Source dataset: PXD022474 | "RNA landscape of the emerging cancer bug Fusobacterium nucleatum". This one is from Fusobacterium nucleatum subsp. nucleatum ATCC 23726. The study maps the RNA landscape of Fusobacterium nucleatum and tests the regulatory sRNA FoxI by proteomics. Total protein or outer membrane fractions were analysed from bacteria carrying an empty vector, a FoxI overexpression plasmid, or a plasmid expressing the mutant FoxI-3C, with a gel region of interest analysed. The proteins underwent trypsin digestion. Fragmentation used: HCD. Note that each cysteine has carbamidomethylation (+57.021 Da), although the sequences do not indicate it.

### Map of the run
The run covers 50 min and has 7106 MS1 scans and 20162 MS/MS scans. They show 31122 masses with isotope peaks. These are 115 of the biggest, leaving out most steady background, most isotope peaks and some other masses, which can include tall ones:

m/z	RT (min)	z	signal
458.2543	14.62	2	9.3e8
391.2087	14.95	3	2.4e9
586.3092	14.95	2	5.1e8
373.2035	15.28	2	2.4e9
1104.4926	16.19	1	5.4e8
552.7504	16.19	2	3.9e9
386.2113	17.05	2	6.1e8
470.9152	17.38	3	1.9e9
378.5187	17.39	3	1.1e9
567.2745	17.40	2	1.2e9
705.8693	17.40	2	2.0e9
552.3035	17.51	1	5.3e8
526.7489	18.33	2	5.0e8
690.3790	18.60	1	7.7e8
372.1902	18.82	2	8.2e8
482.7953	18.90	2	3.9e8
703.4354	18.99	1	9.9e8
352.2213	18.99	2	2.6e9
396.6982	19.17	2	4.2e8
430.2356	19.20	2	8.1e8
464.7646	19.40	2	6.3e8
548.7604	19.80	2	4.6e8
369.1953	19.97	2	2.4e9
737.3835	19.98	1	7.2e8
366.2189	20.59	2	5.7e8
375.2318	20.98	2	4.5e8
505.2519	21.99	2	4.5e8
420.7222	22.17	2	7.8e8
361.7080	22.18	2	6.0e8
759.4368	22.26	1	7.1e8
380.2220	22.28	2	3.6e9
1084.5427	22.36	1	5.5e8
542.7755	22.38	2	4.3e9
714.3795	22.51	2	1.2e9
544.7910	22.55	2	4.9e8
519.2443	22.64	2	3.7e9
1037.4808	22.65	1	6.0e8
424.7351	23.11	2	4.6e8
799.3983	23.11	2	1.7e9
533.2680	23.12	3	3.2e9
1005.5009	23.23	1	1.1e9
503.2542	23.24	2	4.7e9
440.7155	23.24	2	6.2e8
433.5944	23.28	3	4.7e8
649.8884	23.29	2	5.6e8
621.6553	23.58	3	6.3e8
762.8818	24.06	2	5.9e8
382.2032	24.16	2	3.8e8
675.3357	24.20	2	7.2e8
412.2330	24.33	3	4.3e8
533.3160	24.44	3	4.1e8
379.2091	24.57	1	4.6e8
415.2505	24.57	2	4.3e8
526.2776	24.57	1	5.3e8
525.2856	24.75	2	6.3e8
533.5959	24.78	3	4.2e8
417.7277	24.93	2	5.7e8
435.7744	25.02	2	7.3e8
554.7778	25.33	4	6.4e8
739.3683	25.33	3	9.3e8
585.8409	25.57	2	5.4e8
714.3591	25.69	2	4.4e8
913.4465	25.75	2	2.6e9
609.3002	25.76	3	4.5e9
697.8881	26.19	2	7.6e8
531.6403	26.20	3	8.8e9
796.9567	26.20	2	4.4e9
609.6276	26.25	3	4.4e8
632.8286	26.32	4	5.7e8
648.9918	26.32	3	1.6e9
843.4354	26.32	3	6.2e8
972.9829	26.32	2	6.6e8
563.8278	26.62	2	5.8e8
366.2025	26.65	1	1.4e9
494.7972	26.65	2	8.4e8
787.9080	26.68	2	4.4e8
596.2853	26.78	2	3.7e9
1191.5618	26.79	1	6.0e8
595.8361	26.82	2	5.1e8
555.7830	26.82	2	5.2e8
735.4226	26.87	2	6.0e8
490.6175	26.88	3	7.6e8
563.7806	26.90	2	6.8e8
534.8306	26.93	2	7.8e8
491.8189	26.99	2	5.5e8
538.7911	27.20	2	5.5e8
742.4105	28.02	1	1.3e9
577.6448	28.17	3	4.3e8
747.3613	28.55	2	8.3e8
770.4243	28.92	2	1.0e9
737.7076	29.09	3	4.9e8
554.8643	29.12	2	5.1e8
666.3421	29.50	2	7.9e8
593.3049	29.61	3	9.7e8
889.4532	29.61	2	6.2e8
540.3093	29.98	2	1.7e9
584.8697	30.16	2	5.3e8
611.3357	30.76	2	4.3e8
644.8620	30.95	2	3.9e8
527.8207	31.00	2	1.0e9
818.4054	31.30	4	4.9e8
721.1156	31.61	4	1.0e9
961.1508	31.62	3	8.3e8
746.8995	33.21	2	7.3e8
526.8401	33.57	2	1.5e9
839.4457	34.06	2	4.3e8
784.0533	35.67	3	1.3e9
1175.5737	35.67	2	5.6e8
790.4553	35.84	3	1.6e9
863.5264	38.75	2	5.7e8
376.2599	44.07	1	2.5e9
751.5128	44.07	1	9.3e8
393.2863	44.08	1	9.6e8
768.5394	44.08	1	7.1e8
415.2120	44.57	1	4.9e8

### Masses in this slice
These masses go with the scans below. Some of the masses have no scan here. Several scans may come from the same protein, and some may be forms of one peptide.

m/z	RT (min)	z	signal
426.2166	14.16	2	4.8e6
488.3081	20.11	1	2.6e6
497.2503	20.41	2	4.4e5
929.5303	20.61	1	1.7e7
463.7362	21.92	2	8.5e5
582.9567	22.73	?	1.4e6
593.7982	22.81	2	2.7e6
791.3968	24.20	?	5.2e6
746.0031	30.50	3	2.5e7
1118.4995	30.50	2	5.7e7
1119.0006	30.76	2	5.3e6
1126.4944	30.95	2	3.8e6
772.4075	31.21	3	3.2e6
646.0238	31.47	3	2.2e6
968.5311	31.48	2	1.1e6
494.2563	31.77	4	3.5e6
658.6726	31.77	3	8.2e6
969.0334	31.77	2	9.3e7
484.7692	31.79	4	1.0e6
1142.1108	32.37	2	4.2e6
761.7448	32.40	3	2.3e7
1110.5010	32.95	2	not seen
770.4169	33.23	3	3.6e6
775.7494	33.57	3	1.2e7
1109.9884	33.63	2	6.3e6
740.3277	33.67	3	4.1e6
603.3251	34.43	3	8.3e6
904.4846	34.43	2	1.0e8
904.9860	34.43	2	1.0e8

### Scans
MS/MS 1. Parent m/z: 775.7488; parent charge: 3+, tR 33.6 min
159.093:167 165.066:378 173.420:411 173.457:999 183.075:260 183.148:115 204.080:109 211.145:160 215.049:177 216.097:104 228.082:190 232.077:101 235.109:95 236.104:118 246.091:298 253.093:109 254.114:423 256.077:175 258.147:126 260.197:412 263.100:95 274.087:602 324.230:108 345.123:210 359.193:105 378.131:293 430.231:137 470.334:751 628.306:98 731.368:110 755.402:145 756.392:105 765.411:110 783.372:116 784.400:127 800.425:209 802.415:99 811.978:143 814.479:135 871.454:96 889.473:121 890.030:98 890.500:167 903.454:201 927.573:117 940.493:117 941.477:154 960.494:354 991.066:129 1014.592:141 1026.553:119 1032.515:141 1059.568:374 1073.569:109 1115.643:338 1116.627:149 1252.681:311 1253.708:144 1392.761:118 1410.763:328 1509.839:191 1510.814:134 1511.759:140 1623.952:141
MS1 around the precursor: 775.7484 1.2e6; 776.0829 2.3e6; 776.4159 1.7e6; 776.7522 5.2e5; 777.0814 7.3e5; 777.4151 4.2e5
Candidate: [+42.0106]-ACATTGVIVSAHTSLGTWPILK (confidence 0.85)
From: Acyl-CoA dehydrogenase, C-terminal domain protein (bcd2, D5RDU9)
Fragment assignments: immonium W at 159.093, a2 at 246.091, b2-H2O at 256.077, internal TGV at 258.147, y2 at 260.197, b2 at 274.087, internal PIL at 324.230, b3 at 345.123, internal TTGV at 359.193, y4 at 470.334, b15^2+ at 756.392, y15^2+ at 811.978, y7 at 814.479, y8 at 927.573, y19^2+ at 991.066, y9 at 1014.592, y10 at 1115.643, y11 at 1252.681, y13-H2O at 1392.761, y13 at 1410.763, y14 at 1509.839, b15 at 1511.759

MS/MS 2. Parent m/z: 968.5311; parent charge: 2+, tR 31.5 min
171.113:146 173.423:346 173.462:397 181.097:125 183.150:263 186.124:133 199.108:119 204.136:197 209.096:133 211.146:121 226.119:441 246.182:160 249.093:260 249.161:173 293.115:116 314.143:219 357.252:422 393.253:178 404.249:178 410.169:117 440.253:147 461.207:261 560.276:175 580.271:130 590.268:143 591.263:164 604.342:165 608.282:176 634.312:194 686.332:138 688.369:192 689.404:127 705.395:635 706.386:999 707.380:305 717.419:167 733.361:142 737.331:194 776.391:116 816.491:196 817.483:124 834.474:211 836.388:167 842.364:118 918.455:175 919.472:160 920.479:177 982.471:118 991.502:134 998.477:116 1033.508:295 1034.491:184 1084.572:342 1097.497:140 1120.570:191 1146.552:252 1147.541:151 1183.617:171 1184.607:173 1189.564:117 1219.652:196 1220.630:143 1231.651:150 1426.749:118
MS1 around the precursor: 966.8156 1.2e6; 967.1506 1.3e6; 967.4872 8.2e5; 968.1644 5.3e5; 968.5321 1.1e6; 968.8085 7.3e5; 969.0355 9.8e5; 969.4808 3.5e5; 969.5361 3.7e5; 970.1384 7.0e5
Candidate: KGISAFIVEANTPGFSIGK (confidence 0.99)
From: Acyl-CoA dehydrogenase, C-terminal domain protein (bcd2, D5RDU9)
Fragment assignments: b2 at 186.124, y2 at 204.136, y4 at 404.249, b5-NH3 at 440.253, b6 at 604.342, y7-NH3 at 688.369, y7 at 705.395, b7 at 717.419, b8 at 816.491, y9 at 920.479, y10 at 991.502, y11 at 1120.570, y12 at 1219.652, b12 at 1231.651

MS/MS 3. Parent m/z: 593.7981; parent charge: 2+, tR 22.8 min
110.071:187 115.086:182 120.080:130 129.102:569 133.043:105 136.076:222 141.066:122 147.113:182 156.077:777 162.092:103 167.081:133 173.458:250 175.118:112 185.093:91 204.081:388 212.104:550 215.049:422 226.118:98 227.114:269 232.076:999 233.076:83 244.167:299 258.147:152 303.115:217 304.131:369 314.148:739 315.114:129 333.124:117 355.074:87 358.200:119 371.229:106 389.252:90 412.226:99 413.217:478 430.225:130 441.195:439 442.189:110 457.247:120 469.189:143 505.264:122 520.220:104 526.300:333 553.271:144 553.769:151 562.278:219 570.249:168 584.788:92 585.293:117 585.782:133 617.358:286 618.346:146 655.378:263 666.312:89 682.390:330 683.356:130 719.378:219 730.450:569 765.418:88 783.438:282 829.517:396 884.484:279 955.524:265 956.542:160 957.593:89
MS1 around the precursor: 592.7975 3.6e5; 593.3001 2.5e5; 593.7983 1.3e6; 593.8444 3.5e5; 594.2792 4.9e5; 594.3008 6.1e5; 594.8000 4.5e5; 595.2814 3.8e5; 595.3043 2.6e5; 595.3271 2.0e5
Candidate: ACATTGVIVSAH (confidence 0.99)
From: Acyl-CoA dehydrogenase, C-terminal domain protein (bcd2, D5RDU9)
Fragment assignments: immonium H at 110.071, immonium C(cam) at 133.043, y1 at 156.077, a2 at 204.081, y2 at 227.114, b2 at 232.076, internal TGV at 258.147, b3 at 303.115, y3 at 314.148, internal CAT-H2O at 315.114, internal CAT at 333.124, internal TGVI at 371.229, y4 at 413.217, y5 at 526.300, y7 at 682.390, y8 at 783.438, y9 at 884.484, y10 at 955.524

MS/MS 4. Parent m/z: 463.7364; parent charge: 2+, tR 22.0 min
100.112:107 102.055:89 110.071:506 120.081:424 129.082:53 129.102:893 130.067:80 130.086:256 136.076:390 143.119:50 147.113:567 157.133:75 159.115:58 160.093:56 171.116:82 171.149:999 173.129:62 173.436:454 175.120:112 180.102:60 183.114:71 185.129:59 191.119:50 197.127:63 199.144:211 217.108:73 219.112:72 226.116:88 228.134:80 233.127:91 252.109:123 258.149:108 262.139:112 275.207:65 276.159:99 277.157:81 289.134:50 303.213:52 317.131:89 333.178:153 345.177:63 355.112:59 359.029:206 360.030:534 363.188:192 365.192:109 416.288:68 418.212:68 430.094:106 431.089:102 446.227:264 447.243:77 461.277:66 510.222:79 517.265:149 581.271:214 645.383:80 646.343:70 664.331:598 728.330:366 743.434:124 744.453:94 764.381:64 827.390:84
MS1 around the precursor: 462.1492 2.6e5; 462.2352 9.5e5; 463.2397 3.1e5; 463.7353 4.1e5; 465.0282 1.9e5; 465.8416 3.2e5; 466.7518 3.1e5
Candidate: VVFAM[+15.9949]TDK (confidence 0.99)
From: Acyl-CoA dehydrogenase, C-terminal domain protein (bcd2, D5RDU9)
Fragment assignments: immonium F at 120.081, y1-H2O at 129.102, y1-NH3 at 130.086, y1 at 147.113, a2 at 171.149, b2 at 199.144, y2 at 262.139, y3-H2O at 345.177, y3 at 363.188, y4-CH4SO at 446.227, y4 at 510.222, y5-CH4SO at 517.265, y6-CH4SO at 664.331, y6 at 728.330, y7 at 827.390

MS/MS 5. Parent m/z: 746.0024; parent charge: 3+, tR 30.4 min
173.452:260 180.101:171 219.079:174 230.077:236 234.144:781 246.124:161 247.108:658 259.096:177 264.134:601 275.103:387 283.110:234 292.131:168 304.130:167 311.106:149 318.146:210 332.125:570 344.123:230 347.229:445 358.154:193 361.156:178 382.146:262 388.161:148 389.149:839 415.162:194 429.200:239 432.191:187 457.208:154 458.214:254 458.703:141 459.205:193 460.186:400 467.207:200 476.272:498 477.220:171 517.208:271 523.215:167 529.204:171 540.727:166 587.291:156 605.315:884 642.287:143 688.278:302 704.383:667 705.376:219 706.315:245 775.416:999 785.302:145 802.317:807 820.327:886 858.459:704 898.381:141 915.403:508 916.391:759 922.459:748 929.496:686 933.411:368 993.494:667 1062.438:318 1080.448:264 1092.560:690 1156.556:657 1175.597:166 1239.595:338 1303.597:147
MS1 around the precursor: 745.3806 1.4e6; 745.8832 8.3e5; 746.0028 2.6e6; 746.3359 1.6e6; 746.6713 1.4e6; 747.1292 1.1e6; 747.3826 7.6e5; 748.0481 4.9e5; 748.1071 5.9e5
Candidate: QYGGAGGDNLM[+15.9949]YAM[+15.9949]AVEELSK (confidence 0.99)
From: Acyl-CoA dehydrogenase, C-terminal domain protein (bcd2, D5RDU9)
Fragment assignments: internal AM[+15.9949] at 219.079, internal DN at 230.077, y2 at 234.144, a2 at 264.134, b2-NH3 at 275.103, internal M[+15.9949]Y-CO at 283.110, b2 at 292.131, internal M[+15.9949]Y at 311.106, b3-NH3 at 332.125, internal GGDN at 344.123, y3 at 347.229, internal M[+15.9949]YA at 382.146, b4-H2O at 388.161, b4-NH3 at 389.149, internal AVEE at 429.200, b5-H2O at 459.205, b5-NH3 at 460.186, y4 at 476.272, b6-NH3 at 517.208, y5 at 605.315, b8-H2O at 688.278, y6 at 704.383, y7 at 775.416, b9-H2O at 802.317, b9 at 820.327, y8-CH4SO at 858.459, b10-H2O at 915.403, b10-NH3 at 916.391, y8 at 922.459, y9-CH4SO at 929.496, b10 at 933.411, y9 at 993.494, b11-H2O at 1062.438, b11 at 1080.448, y10-CH4SO at 1092.560, y10 at 1156.556, y11-CH4SO at 1239.595, y11 at 1303.597

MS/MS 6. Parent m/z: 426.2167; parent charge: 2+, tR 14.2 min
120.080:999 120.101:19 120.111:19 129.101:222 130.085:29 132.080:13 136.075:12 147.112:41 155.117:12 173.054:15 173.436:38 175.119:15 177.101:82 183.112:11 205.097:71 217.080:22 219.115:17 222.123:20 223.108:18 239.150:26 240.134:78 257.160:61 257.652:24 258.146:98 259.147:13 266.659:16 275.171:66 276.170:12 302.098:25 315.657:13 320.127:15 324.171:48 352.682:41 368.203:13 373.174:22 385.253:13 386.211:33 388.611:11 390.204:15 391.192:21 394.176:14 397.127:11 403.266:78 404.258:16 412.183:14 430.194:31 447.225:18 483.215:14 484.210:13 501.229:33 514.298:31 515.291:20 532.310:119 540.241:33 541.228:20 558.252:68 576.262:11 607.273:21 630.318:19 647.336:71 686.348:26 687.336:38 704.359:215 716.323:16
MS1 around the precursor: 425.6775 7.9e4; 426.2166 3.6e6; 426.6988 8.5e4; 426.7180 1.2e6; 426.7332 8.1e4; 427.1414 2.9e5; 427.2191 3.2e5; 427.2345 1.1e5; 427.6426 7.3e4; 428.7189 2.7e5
Candidate: FGN[+0.9840]EKQK (confidence 0.99)
From: Acyl-CoA dehydrogenase, C-terminal domain protein (bcd2, D5RDU9)
Fragment assignments: immonium F at 120.080, y1-H2O at 129.101, y1-NH3 at 130.085, y1 at 147.112, internal GN[+0.9840] at 173.054, a2 at 177.101, b2 at 205.097, y2-H2O at 257.160, y4-H2O^2+ at 257.652, y2-NH3 at 258.146, y4^2+ at 266.659, y2 at 275.171, internal GN[+0.9840]E at 302.098, y5-NH3^2+ at 315.657, b3 at 320.127, y5^2+ at 324.171, y6^2+ at 352.682, internal N[+0.9840]EK at 373.174, y3-H2O at 385.253, y3 at 403.266, internal GN[+0.9840]EK at 430.194, internal N[+0.9840]EKQ at 501.229, y4-H2O at 514.298, y4 at 532.310, y5 at 647.336, y6-H2O at 686.348, y6-NH3 at 687.336, y6 at 704.359

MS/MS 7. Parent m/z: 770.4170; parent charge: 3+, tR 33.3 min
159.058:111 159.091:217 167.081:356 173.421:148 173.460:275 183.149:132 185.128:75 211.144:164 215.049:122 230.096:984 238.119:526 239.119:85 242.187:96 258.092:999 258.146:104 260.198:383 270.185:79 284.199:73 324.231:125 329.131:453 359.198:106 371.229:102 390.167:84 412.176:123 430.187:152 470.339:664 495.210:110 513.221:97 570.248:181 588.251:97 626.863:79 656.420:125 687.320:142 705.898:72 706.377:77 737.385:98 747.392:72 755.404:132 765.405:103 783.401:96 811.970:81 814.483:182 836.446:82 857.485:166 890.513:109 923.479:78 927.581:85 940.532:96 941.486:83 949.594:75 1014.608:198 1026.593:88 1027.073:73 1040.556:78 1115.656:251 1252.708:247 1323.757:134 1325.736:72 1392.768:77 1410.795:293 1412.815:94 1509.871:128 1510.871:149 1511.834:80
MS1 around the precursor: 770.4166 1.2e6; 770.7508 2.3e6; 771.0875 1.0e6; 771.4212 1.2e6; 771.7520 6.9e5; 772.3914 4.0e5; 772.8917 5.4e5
Against scan 1, the neutral mass is about 16.00 Da lighter. Recurring here: that scan's y4, y7, y8, y9, y10, y11, y14 and y15^2+. Shifted by that mass: scan 1's b2 to 258.092, b3 to 329.131.
Candidate: [+26.0157]-ACATTGVIVSAHTSLGTWPILK (confidence 0.90)
From: Acyl-CoA dehydrogenase, C-terminal domain protein (bcd2, D5RDU9)
Fragment assignments: immonium W at 159.091, a2 at 230.096, y2-H2O at 242.187, b2 at 258.092, internal TGV at 258.146, y2 at 260.198, internal GVI at 270.185, internal PIL at 324.231, b3 at 329.131, internal TTGV at 359.198, b4-H2O at 412.176, b4 at 430.187, y4 at 470.339, b5-H2O at 513.221, b6-H2O at 570.248, b6 at 588.251, y11^2+ at 626.863, y5 at 656.420, b7 at 687.320, y13^2+ at 705.898, y15^2+ at 811.970, y7 at 814.483, y8 at 927.581, y18^2+ at 940.532, y9 at 1014.608, y20^2+ at 1026.593, y10 at 1115.656, y11 at 1252.708, y12 at 1323.757, y13-H2O at 1392.768, y13 at 1410.795, y14 at 1509.871, y14 13C at 1510.871

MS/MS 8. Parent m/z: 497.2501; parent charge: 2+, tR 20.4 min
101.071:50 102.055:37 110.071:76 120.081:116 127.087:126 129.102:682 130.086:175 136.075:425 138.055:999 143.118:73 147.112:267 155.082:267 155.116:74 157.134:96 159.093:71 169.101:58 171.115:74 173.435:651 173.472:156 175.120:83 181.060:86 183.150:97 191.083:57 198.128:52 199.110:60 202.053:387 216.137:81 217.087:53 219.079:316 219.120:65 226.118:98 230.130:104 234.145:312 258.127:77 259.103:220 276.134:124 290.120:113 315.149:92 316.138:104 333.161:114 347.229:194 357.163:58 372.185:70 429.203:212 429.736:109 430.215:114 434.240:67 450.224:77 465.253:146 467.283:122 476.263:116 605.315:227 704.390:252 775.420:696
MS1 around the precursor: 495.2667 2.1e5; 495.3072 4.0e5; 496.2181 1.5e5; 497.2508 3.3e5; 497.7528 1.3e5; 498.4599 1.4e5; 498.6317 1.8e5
Relative to scan 5, the neutral mass is about 1242.50 Da lighter. Recurring here: scan 5's y2, y3, y4, y5, y6 and y7.
Candidate: AM[+15.9949]AVEELSK (confidence 0.99)
From: Acyl-CoA dehydrogenase, C-terminal domain protein (bcd2, D5RDU9)
Fragment assignments: immonium E at 102.055, y1-H2O at 129.102, y1-NH3 at 130.086, y1 at 147.112, b2-CH4SO at 155.082, a2 at 191.083, y2-H2O at 216.137, b2 at 219.079, b3-CH4SO at 226.118, y4-NH3^2+ at 230.130, y2 at 234.145, b3 at 290.120, y3 at 347.229, prec-CH4SO^2+ at 465.253, y4 at 476.263, y5 at 605.315, y6 at 704.390, y7 at 775.420

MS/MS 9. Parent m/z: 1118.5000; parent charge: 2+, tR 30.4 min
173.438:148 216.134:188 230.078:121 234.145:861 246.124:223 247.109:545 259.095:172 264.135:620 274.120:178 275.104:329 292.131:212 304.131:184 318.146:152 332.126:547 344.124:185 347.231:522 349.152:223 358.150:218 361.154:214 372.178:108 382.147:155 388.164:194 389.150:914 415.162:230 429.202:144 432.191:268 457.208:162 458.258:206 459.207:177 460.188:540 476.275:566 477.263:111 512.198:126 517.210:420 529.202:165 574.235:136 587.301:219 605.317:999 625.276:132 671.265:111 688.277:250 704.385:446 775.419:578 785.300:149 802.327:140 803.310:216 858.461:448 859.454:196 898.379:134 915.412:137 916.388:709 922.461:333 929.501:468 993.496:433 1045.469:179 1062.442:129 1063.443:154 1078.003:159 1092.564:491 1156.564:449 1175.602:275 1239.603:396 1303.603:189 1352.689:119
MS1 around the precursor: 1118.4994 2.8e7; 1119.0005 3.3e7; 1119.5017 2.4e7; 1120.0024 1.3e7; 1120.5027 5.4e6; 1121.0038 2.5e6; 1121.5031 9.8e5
The same neutral mass as scan 5, at another charge and at about the same time. The peaks in common include that scan's y4, y5, y6, y7, y8, y9, y10 and y11.
Candidate: QYGGAGGDNLM[+15.9949]YAM[+15.9949]AVEELSK (confidence 0.99)
From: Acyl-CoA dehydrogenase, C-terminal domain protein (bcd2, D5RDU9)
Fragment assignments: y2-H2O at 216.134, internal DN at 230.078, y2 at 234.145, internal EE at 259.095, a2 at 264.135, b2-H2O at 274.120, b2-NH3 at 275.104, b2 at 292.131, b3-NH3 at 332.126, internal GGDN at 344.124, y3 at 347.231, b3 at 349.152, internal EEL at 372.178, internal M[+15.9949]YA at 382.147, b4-H2O at 388.164, b4-NH3 at 389.150, internal AVEE at 429.202, y4-H2O at 458.258, internal EELS at 459.207, b5-NH3 at 460.188, y4 at 476.275, b6-NH3 at 517.210, y5-H2O at 587.301, y5 at 605.317, b8-H2O at 688.277, y6 at 704.385, y7 at 775.419, y8-CH4SO at 858.461, b10-NH3 at 916.388, y8 at 922.461, y9-CH4SO at 929.501, y9 at 993.496, y20-H2O^2+ at 1045.469, b11-H2O at 1062.442, b11-H2O 13C at 1063.443, y10-CH4SO at 1092.564, y10 at 1156.564, y11-CH4SO at 1239.603, y11 at 1303.603, y12-CH4SO at 1352.689

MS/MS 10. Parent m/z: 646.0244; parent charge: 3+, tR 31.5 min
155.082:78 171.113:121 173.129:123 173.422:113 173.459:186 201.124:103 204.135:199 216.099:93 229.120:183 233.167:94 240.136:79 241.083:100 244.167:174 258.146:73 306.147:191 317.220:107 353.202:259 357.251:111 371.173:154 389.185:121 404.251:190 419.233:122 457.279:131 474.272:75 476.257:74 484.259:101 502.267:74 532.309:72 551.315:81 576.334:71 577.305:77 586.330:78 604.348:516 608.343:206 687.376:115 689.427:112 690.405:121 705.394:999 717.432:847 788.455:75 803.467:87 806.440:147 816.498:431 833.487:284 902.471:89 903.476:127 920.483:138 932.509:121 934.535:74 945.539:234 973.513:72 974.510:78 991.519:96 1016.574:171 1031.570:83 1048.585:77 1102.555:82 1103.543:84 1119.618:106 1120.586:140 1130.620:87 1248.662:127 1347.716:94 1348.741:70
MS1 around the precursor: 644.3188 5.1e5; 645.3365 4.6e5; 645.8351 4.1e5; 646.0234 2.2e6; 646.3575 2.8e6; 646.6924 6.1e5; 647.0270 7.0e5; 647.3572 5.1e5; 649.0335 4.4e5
The same neutral mass as scan 2, in a different charge state and at about the same time. Shared peaks include scan 2's b6, b7, b8, y2, y4, y7, y9 and y10.
Candidate: KGISAFIVEANTPGFSIGK (confidence 0.99)
From: Acyl-CoA dehydrogenase, C-terminal domain protein (bcd2, D5RDU9)
Fragment assignments: internal PG at 155.082, internal GI at 171.113, internal IS-CO at 173.129, internal IS at 201.124, y2 at 204.135, internal NT at 216.099, internal VE at 229.120, internal GIS-H2O at 240.136, internal GIS at 258.146, internal SAF at 306.147, y3 at 317.220, y7^2+ at 353.202, internal PGFS at 389.185, y4 at 404.251, internal ISAF at 419.233, b5 at 457.279, internal PGFSI at 502.267, y5 at 551.315, b6-H2O at 586.330, b6 at 604.348, y6 at 608.343, y7-H2O at 687.376, y7 at 705.394, b7 at 717.432, y8 at 806.440, b8 at 816.498, y9-H2O at 902.471, y9 at 920.483, b9 at 945.539, y10-H2O at 973.513, y10-NH3 at 974.510, y10 at 991.519, b10 at 1016.574, y11-H2O at 1102.555, y11-NH3 at 1103.543, b11 at 1130.620

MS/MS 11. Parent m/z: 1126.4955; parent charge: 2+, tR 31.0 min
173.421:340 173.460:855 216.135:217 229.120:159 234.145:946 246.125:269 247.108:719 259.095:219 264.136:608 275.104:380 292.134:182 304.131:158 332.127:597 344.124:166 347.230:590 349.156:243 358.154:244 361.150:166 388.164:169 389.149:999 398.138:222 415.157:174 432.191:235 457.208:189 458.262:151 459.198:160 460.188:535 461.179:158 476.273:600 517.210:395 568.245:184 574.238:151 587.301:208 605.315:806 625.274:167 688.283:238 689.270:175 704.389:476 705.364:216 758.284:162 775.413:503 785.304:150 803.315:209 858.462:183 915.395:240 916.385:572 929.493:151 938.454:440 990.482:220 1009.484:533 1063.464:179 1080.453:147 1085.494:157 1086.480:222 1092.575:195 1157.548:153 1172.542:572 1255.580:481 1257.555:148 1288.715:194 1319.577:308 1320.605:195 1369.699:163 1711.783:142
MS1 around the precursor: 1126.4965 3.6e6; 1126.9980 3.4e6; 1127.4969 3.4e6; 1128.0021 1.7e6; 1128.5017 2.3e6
Compared with scan 9, the neutral mass is about 15.99 Da heavier. The peaks in common include scan 9's b2, b3, y2, y3, y4, y5, y6 and y7. Shifted by that mass: scan 9's y8 to 938.454, y9 to 1009.484, y10 to 1172.542, y11 to 1319.577.
Candidate: QYGGAGGDNLM[+15.9949]YAM[+31.9898]AVEELSK (confidence 0.90)
From: Acyl-CoA dehydrogenase, C-terminal domain protein (bcd2, D5RDU9)
Fragment assignments: y2-H2O at 216.135, internal VE at 229.120, y2 at 234.145, internal EE at 259.095, a2 at 264.136, b2-NH3 at 275.104, b2 at 292.134, b3-NH3 at 332.127, y3 at 347.230, b3 at 349.156, b4-H2O at 388.164, b4-NH3 at 389.149, internal YAM[+31.9898] at 398.138, y4-H2O at 458.262, b5-H2O at 459.198, b5-NH3 at 460.188, y4 at 476.273, b6-NH3 at 517.210, y5-H2O at 587.301, y5 at 605.315, y6 at 704.389, y7 at 775.413, b10-H2O at 915.395, b10-NH3 at 916.385, y8 at 938.454, y9 at 1009.484, b11 at 1080.453, y10 at 1172.542, y11 at 1319.577, y16-CH4SO at 1711.783

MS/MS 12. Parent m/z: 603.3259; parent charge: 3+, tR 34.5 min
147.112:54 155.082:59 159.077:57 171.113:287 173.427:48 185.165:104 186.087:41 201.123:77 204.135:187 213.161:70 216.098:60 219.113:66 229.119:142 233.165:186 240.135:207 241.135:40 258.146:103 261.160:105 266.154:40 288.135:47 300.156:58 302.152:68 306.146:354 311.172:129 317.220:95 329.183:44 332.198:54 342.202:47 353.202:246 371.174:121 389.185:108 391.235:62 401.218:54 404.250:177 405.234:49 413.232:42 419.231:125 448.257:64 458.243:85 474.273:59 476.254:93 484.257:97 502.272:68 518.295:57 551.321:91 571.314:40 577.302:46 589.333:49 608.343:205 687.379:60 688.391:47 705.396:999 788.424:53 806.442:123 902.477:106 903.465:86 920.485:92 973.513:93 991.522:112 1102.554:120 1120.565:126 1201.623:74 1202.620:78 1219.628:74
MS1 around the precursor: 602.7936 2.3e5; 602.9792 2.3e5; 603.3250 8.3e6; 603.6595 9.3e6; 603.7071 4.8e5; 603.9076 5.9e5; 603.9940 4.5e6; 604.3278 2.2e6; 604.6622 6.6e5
Relative to scan 2, this peptide measures about 128.09 Da lighter. Recurring here: scan 2's y2, y4, y7, y9, y10, y11 and y12. Shifted by that mass: scan 2's b6 to 476.254 (b5 here), b7 to 589.333 (b6 here).
Candidate: GISAFIVEANTPGFSIGK (confidence 0.99)
From: Acyl-CoA dehydrogenase, C-terminal domain protein (bcd2, D5RDU9)
Fragment assignments: y1 at 147.112, internal PG at 155.082, internal SA at 159.077, b2 at 171.113, internal IV-CO at 185.165, internal AN at 186.087, internal IS at 201.123, y2 at 204.135, internal IV at 213.161, internal NT at 216.098, internal AF at 219.113, internal VE at 229.119, internal FI-CO at 233.165, b3-H2O at 240.135, b3 at 258.146, internal FI at 261.160, internal SAF-H2O at 288.135, internal VEA at 300.156, internal PGF at 302.152, internal SAF at 306.146, b4-H2O at 311.172, y3 at 317.220, b4 at 329.183, internal AFI at 332.198, internal IVE at 342.202, y7^2+ at 353.202, internal PGFS at 389.185, y4 at 404.250, internal ISAF at 419.231, a5 at 448.257, b5-H2O at 458.243, b5 at 476.254, y5 at 551.321, b6 at 589.333, y6 at 608.343, y7-H2O at 687.379, y7 at 705.396, y8-H2O at 788.424, y8 at 806.442, y9-H2O at 902.477, y9-NH3 at 903.465, y9 at 920.485, y10-H2O at 973.513, y10 at 991.522, y11-H2O at 1102.554, y11 at 1120.565, y12-H2O at 1201.623, y12-NH3 at 1202.620, y12 at 1219.628

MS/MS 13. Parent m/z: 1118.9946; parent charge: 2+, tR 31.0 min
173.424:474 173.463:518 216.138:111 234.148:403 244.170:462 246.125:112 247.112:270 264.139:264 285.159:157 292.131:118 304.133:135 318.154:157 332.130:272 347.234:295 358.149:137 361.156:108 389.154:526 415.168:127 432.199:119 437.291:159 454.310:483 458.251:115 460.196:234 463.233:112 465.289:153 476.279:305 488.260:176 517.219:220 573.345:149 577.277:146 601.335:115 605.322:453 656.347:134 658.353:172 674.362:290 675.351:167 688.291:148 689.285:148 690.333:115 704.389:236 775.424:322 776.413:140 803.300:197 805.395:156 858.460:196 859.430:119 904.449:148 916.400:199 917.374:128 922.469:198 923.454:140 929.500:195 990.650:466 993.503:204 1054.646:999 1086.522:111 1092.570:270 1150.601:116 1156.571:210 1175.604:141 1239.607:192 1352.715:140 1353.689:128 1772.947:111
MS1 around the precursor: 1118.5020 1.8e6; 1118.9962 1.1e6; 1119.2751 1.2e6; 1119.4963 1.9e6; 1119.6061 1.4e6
Relative to scan 8, this peptide measures about 1243.49 Da heavier. The peaks in common include that scan's y2, y3, y5, y6 and y7.
Candidate: EYGGAGGDNLM[+15.9949]YAM[+15.9949]AVEELSK (confidence 0.90)
From: Acyl-CoA dehydrogenase, C-terminal domain protein (bcd2, D5RDU9) (or a close relative)
Fragment assignments: y2-H2O at 216.138, y2 at 234.148, internal M[+15.9949]AV at 318.154, b3-H2O at 332.130, y3 at 347.234, b4-H2O at 389.154, y4 at 476.279, y5 at 605.322, y6 at 704.389, y7 at 775.424, b9-H2O at 803.300, y8-H2O at 904.449, b10-H2O at 916.400, b10-NH3 at 917.374, y8 at 922.469, y9-CH4SO at 929.500, y9 at 993.503, y10-CH4SO at 1092.570, y10 at 1156.571, y11-CH4SO at 1239.607

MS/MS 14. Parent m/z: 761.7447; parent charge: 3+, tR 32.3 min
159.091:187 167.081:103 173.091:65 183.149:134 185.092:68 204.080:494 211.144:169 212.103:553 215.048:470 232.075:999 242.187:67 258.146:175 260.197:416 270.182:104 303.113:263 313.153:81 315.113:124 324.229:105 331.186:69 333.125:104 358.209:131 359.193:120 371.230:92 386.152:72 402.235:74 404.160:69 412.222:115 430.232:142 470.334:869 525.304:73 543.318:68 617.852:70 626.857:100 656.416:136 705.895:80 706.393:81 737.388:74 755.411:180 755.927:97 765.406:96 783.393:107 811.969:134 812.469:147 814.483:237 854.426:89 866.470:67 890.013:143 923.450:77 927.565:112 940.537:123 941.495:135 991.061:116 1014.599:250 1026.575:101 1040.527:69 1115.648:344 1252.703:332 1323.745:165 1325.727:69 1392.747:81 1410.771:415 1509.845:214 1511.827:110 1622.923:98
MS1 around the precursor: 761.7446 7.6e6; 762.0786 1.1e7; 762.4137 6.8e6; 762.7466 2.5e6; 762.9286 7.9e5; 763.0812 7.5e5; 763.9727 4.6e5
Compared with scan 7, this peptide measures about 26.02 Da lighter. Recurring here: that scan's y11^2+, y12, y13, y13^2+, y14, y15^2+, y18^2+ and y20^2+. Moved by the same mass: scan 7's b2 to 232.075, b3 to 303.113, b4 to 404.160.
Candidate: ACATTGVIVSAHTSLGTWPILK (confidence 0.99)
From: Acyl-CoA dehydrogenase, C-terminal domain protein (bcd2, D5RDU9)
Fragment assignments: immonium W at 159.091, internal AT at 173.091, internal PI-CO at 183.149, a2 at 204.080, internal PI at 211.144, b2 at 232.075, y2-H2O at 242.187, internal TGV at 258.146, y2 at 260.197, internal GVI at 270.182, b3 at 303.113, internal CAT-H2O at 315.113, internal PIL at 324.229, internal CAT at 333.125, internal TTGV at 359.193, internal TGVI at 371.230, b4-H2O at 386.152, b4 at 404.160, y4 at 470.334, y11-H2O^2+ at 617.852, y11^2+ at 626.857, y5 at 656.416, y13^2+ at 705.895, y13^2+ 13C at 706.393, y15^2+ at 811.969, y15^2+ 13C at 812.469, y7 at 814.483, y17^2+ at 890.013, y8 at 927.565, y18^2+ at 940.537, y19^2+ at 991.061, y9 at 1014.599, y20^2+ at 1026.575, y10 at 1115.648, y11 at 1252.703, y12 at 1323.745, y13 at 1410.771, y14 at 1509.845, y15 at 1622.923

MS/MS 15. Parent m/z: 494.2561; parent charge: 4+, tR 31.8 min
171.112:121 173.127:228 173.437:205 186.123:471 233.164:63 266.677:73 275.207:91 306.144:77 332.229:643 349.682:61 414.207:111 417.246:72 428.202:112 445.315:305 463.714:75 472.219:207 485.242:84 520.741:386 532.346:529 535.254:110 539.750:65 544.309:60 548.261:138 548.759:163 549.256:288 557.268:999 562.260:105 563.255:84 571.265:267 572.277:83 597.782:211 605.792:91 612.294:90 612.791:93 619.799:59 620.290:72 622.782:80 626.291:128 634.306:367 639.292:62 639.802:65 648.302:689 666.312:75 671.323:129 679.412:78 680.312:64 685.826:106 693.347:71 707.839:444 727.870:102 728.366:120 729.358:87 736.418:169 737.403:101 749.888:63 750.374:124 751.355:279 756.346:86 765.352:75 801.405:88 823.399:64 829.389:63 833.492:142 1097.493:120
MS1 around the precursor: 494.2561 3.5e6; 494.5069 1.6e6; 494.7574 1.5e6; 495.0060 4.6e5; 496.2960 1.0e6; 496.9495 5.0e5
Candidate: GISAFIVEANTPGFSIGKK with a calcium ion in place of two protons (+37.947 Da) (unlocalised) (confidence 0.90)
From: Acyl-CoA dehydrogenase, C-terminal domain protein (bcd2, D5RDU9)
Fragment assignments: b2 at 171.112, y5^2+ at 266.677, y2 at 275.207, internal SAF at 306.144, y3 at 332.229, y8^2+ at 417.246, y4 at 445.315, y5 at 532.346, y6 at 679.412, y13^2+ at 693.347, y14^2+ at 749.888, y8 at 833.492

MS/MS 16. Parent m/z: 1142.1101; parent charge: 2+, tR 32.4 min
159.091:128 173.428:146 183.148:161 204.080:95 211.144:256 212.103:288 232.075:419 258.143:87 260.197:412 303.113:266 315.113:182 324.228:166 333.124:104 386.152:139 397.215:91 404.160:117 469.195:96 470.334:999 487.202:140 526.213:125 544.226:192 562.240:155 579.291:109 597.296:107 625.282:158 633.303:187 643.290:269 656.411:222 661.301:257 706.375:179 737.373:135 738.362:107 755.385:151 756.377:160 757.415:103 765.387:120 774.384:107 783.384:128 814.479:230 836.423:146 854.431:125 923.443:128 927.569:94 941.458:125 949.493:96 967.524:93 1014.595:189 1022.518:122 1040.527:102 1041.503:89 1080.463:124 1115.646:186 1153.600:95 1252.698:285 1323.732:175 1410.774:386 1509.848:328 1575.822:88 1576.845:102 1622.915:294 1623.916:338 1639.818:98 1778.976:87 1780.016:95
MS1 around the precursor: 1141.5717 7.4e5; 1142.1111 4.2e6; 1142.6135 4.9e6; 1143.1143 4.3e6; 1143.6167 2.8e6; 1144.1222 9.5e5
The same neutral mass as scan 14, in a different charge state and at about the same time. Shared peaks include scan 14's y8, y9, y10, y11, y12, y13, y14 and y15.
Candidate: ACATTGVIVSAHTSLGTWPILK (confidence 0.99)
From: Acyl-CoA dehydrogenase, C-terminal domain protein (bcd2, D5RDU9)
Fragment assignments: immonium W at 159.091, internal PI-CO at 183.148, a2 at 204.080, internal PI at 211.144, b2 at 232.075, internal TGV at 258.143, y2 at 260.197, b3 at 303.113, internal CAT-H2O at 315.113, internal PIL at 324.228, internal CAT at 333.124, b4-H2O at 386.152, b4 at 404.160, y4 at 470.334, b5-H2O at 487.202, b6-H2O at 544.226, a7 at 633.303, b7-H2O at 643.290, y5 at 656.411, b7 at 661.301, b8-H2O at 756.377, b8 at 774.384, y7 at 814.479, y8 at 927.569, y9 at 1014.595, y10 at 1115.646, y11 at 1252.698, y12 at 1323.732, y13 at 1410.774, y14 at 1509.848, y15 at 1622.915, y15 13C at 1623.916

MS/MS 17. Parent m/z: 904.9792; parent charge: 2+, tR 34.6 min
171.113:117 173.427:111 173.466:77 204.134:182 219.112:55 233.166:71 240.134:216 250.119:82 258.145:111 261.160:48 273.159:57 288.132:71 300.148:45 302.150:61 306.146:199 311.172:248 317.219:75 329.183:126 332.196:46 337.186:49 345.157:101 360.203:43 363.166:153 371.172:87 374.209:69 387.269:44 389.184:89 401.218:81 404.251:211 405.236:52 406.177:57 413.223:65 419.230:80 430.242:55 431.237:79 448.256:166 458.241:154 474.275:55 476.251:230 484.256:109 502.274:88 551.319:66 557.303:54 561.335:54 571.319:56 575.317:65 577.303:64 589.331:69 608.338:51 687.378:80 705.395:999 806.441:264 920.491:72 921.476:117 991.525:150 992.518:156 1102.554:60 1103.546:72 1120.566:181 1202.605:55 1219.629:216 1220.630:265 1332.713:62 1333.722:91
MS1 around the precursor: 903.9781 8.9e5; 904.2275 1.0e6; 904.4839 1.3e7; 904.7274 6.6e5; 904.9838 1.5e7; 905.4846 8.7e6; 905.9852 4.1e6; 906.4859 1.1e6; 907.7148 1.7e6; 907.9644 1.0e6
Candidate: GISAFIVEANTPGFSIGK as its M+1 isotope (confidence 0.90)
From: Acyl-CoA dehydrogenase, C-terminal domain protein (bcd2, D5RDU9)
Fragment assignments: b2 at 171.113, y2 at 204.134, internal AF at 219.112, internal FI-CO at 233.166, b3-H2O at 240.134, b3 at 258.145, internal FI at 261.160, internal SAF-H2O at 288.132, internal PGF at 302.150, internal SAF at 306.146, b4-H2O at 311.172, y3 at 317.219, b4 at 329.183, internal AFI at 332.196, internal PGFS at 389.184, y4 at 404.251, internal ISAF at 419.230, a5 at 448.256, b5-H2O at 458.241, b5 at 476.251, y5 at 551.319, b6-H2O at 571.319, b6 at 589.331, y6 at 608.338, y7-H2O at 687.378, y7 at 705.395, y8 at 806.441, y9 at 920.491, y10 at 991.525, y11-H2O at 1102.554, y11-NH3 at 1103.546, y11 at 1120.566, y12-NH3 at 1202.605, y12 at 1219.629, y12 13C at 1220.630, y13 at 1332.713, y13 13C at 1333.722

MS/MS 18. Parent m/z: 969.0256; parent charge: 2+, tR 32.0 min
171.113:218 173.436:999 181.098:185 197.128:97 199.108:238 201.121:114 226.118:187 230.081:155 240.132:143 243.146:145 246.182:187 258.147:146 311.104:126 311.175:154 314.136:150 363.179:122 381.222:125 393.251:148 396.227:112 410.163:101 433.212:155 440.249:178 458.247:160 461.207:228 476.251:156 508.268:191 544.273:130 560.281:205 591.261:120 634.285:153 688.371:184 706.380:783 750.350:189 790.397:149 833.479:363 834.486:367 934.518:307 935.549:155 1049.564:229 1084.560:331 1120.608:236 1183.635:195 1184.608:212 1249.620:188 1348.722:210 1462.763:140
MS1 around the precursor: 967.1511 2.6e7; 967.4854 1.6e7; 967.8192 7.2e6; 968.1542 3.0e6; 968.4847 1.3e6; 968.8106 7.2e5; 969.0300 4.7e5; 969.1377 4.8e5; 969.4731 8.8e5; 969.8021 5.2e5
Candidate: GISAFIVEAN[+0.9840]TPGFSIGKK (confidence 0.40)
From: Acyl-CoA dehydrogenase, C-terminal domain protein (bcd2, D5RDU9), if the peptide is right
Fragment assignments: b2 at 171.113, b3-H2O at 240.132, b3 at 258.147, b4-H2O at 311.175, internal N[+0.9840]TP at 314.136, b5-H2O at 458.247, b5 at 476.251, y8 at 833.479, y8 13C at 834.486, y9 at 934.518, y10 at 1049.564, y11 at 1120.608, y12 at 1249.620, y13 at 1348.722

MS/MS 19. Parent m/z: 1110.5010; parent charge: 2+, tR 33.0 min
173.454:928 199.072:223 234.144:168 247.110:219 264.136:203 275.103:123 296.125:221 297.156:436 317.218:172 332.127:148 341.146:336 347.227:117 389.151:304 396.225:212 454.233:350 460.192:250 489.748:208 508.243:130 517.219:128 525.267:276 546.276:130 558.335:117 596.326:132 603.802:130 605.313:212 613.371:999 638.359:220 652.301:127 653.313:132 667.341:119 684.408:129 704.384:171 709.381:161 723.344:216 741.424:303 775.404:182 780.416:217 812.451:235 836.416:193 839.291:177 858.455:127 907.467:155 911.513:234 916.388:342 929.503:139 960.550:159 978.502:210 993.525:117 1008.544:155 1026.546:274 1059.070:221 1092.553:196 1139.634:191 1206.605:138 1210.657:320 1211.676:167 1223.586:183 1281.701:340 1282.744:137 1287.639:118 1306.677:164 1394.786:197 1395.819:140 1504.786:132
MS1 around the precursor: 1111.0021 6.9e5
Against scan 5, this peptide measures about 16.00 Da lighter. Recurring here: scan 5's y2, y3, y5, y6 and y7.
Candidate: QYGGAGGDNLM[+15.9949]YAMAVEELSK (confidence 0.70) or QYGGAGGDNLMYAM[+15.9949]AVEELSK (confidence 0.20)
The site of the modification is ambiguous.
From: Acyl-CoA dehydrogenase, C-terminal domain protein (bcd2, D5RDU9)
Fragment assignments (best match): y2 at 234.144, a2 at 264.136, b2-NH3 at 275.103, b3-NH3 at 332.127, y3 at 347.227, b4-NH3 at 389.151, b5-NH3 at 460.192, y5 at 605.313, y6 at 704.384, y7 at 775.404, b10-NH3 at 916.388, y11-CH4SO at 1223.586

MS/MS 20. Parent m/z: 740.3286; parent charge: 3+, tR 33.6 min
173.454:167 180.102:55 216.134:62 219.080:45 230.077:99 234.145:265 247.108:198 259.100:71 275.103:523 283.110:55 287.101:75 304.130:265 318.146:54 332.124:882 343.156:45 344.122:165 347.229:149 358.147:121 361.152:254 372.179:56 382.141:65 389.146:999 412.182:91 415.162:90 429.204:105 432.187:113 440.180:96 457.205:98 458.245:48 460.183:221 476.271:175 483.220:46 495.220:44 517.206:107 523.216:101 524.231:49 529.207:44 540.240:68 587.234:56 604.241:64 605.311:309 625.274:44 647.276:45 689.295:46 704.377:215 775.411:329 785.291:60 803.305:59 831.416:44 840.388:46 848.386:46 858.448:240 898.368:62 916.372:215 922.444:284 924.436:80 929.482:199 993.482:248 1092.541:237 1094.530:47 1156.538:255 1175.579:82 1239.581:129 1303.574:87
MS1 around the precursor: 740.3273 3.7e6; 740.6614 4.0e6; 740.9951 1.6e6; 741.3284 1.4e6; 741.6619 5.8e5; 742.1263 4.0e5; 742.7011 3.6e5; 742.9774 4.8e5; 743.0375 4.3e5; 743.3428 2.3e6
Against scan 5, the neutral mass is about 17.02 Da lighter. Shared peaks include scan 5's y4, y5, y6, y7, y8, y9, y10 and y11. Moved by the same mass: that scan's b2 to 275.103, b9 to 803.305, b10 to 916.372.
Candidate: [-17.0265]-QYGGAGGDNLM[+15.9949]YAM[+15.9949]AVEELSK (confidence 0.99)
From: Acyl-CoA dehydrogenase, C-terminal domain protein (bcd2, D5RDU9)
Fragment assignments: y2-H2O at 216.134, internal AM[+15.9949] at 219.080, internal DN at 230.077, y2 at 234.145, a2 at 247.108, b2 at 275.103, internal GDN at 287.101, a3 at 304.130, internal M[+15.9949]AV at 318.146, b3 at 332.124, internal GGDN at 344.122, y3 at 347.229, a4 at 361.152, internal EEL at 372.179, internal M[+15.9949]YA at 382.141, b4 at 389.146, a5 at 432.187, b5 at 460.183, y4 at 476.271, b6 at 517.206, y5 at 605.311, y6 at 704.377, y7 at 775.411, b9-H2O at 785.291, b9 at 803.305, b10-H2O at 898.368, b10 at 916.372, y8 at 922.444, y9 at 993.482, y10 at 1156.538, y11 at 1303.574

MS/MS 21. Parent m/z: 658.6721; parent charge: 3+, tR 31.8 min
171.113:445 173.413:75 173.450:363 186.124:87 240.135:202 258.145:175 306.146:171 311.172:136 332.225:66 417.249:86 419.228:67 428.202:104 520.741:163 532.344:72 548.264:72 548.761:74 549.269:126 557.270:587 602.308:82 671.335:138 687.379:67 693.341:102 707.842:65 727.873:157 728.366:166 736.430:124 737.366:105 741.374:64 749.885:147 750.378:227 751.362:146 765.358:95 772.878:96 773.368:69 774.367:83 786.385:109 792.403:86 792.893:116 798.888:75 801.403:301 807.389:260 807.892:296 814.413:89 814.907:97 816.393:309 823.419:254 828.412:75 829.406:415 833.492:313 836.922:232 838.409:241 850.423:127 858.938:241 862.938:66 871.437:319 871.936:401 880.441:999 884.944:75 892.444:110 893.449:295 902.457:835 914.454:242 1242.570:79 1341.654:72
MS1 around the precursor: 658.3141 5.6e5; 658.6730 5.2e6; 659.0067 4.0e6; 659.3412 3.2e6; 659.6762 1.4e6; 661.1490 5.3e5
Same neutral mass as scan 15, at another charge and at about the same time. Recurring here: scan 15's b2, y5, y8, y8^2+, y13^2+ and y14^2+.
Candidate: GISAFIVEANTPGFSIGKK + a calcium ion in place of two protons (+37.947 Da) (site open) (confidence 0.90)
From: Acyl-CoA dehydrogenase, C-terminal domain protein (bcd2, D5RDU9)
Fragment assignments: b2 at 171.113, b3-H2O at 240.135, b3 at 258.145, internal SAF at 306.146, b4-H2O at 311.172, y8^2+ at 417.249, internal ISAF at 419.228, y5 at 532.344, y13^2+ at 693.341, y7 at 736.430, y14-NH3^2+ at 741.374, y14^2+ at 749.885, y15-H2O^2+ at 814.413, y15-NH3^2+ at 814.907, y15^2+ at 823.419, y8 at 833.492, y16-NH3^2+ at 850.423, y16^2+ at 858.938, y17-H2O^2+ at 893.449, y17^2+ at 902.457, b18^2+ at 914.454

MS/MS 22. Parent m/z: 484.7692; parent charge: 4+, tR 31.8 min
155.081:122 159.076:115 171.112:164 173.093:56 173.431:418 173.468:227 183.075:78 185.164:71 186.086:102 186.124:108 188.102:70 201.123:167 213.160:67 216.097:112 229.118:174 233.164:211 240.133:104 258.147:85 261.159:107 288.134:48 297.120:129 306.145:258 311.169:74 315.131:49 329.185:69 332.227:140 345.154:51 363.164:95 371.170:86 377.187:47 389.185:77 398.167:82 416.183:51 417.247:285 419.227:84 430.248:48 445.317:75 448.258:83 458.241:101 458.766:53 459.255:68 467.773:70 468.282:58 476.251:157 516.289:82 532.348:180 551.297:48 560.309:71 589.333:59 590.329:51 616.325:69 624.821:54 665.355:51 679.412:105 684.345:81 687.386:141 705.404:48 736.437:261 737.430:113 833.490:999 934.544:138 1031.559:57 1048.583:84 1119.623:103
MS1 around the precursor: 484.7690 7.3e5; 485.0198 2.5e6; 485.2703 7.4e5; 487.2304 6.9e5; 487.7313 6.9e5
Compared with scan 21, the neutral mass is about 37.95 Da lighter. The peaks in common include scan 21's b2, b3, y5, y7, y8 and y8^2+.
Candidate: GISAFIVEANTPGFSIGKK (confidence 0.99)
From: Acyl-CoA dehydrogenase, C-terminal domain protein (bcd2, D5RDU9)
Fragment assignments: internal PG at 155.081, internal SA at 159.076, b2 at 171.112, internal IV-CO at 185.164, internal AN at 186.086, internal GK at 186.124, internal NT-CO at 188.102, internal IS at 201.123, internal IV at 213.160, internal NT at 216.097, internal VE at 229.118, internal FI-CO at 233.164, b3-H2O at 240.133, b3 at 258.147, internal FI at 261.159, internal SAF-H2O at 288.134, internal EAN-H2O at 297.120, internal SAF at 306.145, b4-H2O at 311.169, internal EAN at 315.131, b4 at 329.185, y3 at 332.227, internal PGFS at 389.185, y8^2+ at 417.247, internal ISAF at 419.227, y4 at 445.317, a5 at 448.258, b5-H2O at 458.241, y9-H2O^2+ at 458.766, y9-NH3^2+ at 459.255, y9^2+ at 467.773, b5 at 476.251, y10-NH3^2+ at 516.289, y5 at 532.348, y11-H2O^2+ at 551.297, y11^2+ at 560.309, b6 at 589.333, y12-NH3^2+ at 616.325, y12^2+ at 624.821, y13-H2O^2+ at 665.355, y6 at 679.412, y7 at 736.437, y8 at 833.490, y9 at 934.544, y10-NH3 at 1031.559, y10 at 1048.583, y11 at 1119.623

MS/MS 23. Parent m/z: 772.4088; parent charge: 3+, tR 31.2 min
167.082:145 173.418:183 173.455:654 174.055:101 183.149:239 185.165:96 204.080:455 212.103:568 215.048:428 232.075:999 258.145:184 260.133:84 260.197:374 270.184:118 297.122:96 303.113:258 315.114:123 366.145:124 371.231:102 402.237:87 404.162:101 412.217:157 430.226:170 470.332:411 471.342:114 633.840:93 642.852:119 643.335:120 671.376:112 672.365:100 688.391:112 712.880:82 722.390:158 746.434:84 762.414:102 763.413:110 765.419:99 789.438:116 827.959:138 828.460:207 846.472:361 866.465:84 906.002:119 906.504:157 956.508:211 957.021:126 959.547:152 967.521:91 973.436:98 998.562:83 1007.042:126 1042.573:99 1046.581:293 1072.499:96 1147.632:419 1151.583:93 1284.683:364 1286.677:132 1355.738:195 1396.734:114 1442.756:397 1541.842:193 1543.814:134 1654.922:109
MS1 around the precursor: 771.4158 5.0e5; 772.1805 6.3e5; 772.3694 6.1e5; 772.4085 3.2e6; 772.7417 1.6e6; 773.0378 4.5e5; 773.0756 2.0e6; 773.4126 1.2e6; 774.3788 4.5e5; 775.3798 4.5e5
Against scan 14, this peptide measures about 31.99 Da heavier. The peaks in common include that scan's b2, b3, b4, y2 and y4. Shifted by that mass: that scan's y7 to 846.472, y8 to 959.547, y9 to 1046.581, y10 to 1147.632, y11 to 1284.683.
Candidate: ACATTGVIVSAHTSLGTW[+31.9898]PILK (confidence 0.90)
From: Acyl-CoA dehydrogenase, C-terminal domain protein (bcd2, D5RDU9)
Fragment assignments: a2 at 204.080, b2 at 232.075, internal TGV at 258.145, y2 at 260.197, b3 at 303.113, internal TGVI at 371.231, b4 at 404.162, y4 at 470.332, y11-H2O^2+ at 633.840, y11^2+ at 642.852, y5-NH3 at 671.376, y5 at 688.391, y13-H2O^2+ at 712.880, y14-H2O^2+ at 762.414, y6 at 789.438, y15^2+ at 827.959, y7-H2O at 828.460, y7 at 846.472, y17^2+ at 906.002, y17^2+ 13C at 906.504, y8 at 959.547, y19^2+ at 1007.042, y20^2+ at 1042.573, y9 at 1046.581, y10 at 1147.632, y11 at 1284.683, y12 at 1355.738, y13 at 1442.756, y14 at 1541.842, y15 at 1654.922

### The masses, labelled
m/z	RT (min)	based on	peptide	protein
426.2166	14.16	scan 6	FGN[+0.9840]EKQK	bcd2
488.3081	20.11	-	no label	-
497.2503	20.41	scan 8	AM[+15.9949]AVEELSK	bcd2
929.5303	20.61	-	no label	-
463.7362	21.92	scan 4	VVFAM[+15.9949]TDK	bcd2
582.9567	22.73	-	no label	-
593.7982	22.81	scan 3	ACATTGVIVSAH	bcd2
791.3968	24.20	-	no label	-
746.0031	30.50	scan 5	QYGGAGGDNLM[+15.9949]YAM[+15.9949]AVEELSK	bcd2
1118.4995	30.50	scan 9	QYGGAGGDNLM[+15.9949]YAM[+15.9949]AVEELSK	bcd2
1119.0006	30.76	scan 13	EYGGAGGDNLM[+15.9949]YAM[+15.9949]AVEELSK	bcd2 (or a close relative)
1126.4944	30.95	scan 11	QYGGAGGDNLM[+15.9949]YAM[+31.9898]AVEELSK	bcd2
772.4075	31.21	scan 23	ACATTGVIVSAHTSLGTW[+31.9898]PILK	bcd2
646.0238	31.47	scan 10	KGISAFIVEANTPGFSIGK	bcd2
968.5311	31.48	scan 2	KGISAFIVEANTPGFSIGK	bcd2
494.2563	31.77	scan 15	GISAFIVEANTPGFSIGKK with a calcium ion in place of two protons (+37.947 Da) (unlocalised)	bcd2
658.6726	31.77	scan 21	GISAFIVEANTPGFSIGKK + a calcium ion in place of two protons (+37.947 Da) (site open)	bcd2
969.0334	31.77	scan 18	GISAFIVEAN[+0.9840]TPGFSIGKK (only a guess)	bcd2, if the peptide is right
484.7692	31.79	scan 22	GISAFIVEANTPGFSIGKK	bcd2
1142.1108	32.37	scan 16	ACATTGVIVSAHTSLGTWPILK	bcd2
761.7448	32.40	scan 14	ACATTGVIVSAHTSLGTWPILK	bcd2
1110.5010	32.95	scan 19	QYGGAGGDNLM[+15.9949]YAMAVEELSK (site uncertain)	bcd2
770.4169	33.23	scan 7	[+26.0157]-ACATTGVIVSAHTSLGTWPILK	bcd2
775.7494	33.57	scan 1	[+42.0106]-ACATTGVIVSAHTSLGTWPILK	bcd2
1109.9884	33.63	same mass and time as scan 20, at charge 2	[-17.0265]-QYGGAGGDNLM[+15.9949]YAM[+15.9949]AVEELSK	bcd2
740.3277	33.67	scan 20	[-17.0265]-QYGGAGGDNLM[+15.9949]YAM[+15.9949]AVEELSK	bcd2
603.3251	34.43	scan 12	GISAFIVEANTPGFSIGK	bcd2
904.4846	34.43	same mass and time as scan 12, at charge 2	GISAFIVEANTPGFSIGK	bcd2
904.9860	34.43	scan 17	GISAFIVEANTPGFSIGK as its M+1 isotope	bcd2

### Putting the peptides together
- Scans 1, 2, 3, 4, 5, 6, 7, 8, 9, 10, 11, 12, 13, 14, 15, 16, 17, 19, 20, 21, 22 and 23: 10 peptides of Acyl-CoA dehydrogenase, C-terminal domain protein (bcd2, D5RDU9). These scans cover residues 58-107, 169-176 and 181-200 of its 381 residues. 1 of the peptides could also come from a close relative. Scan 18 may belong here too.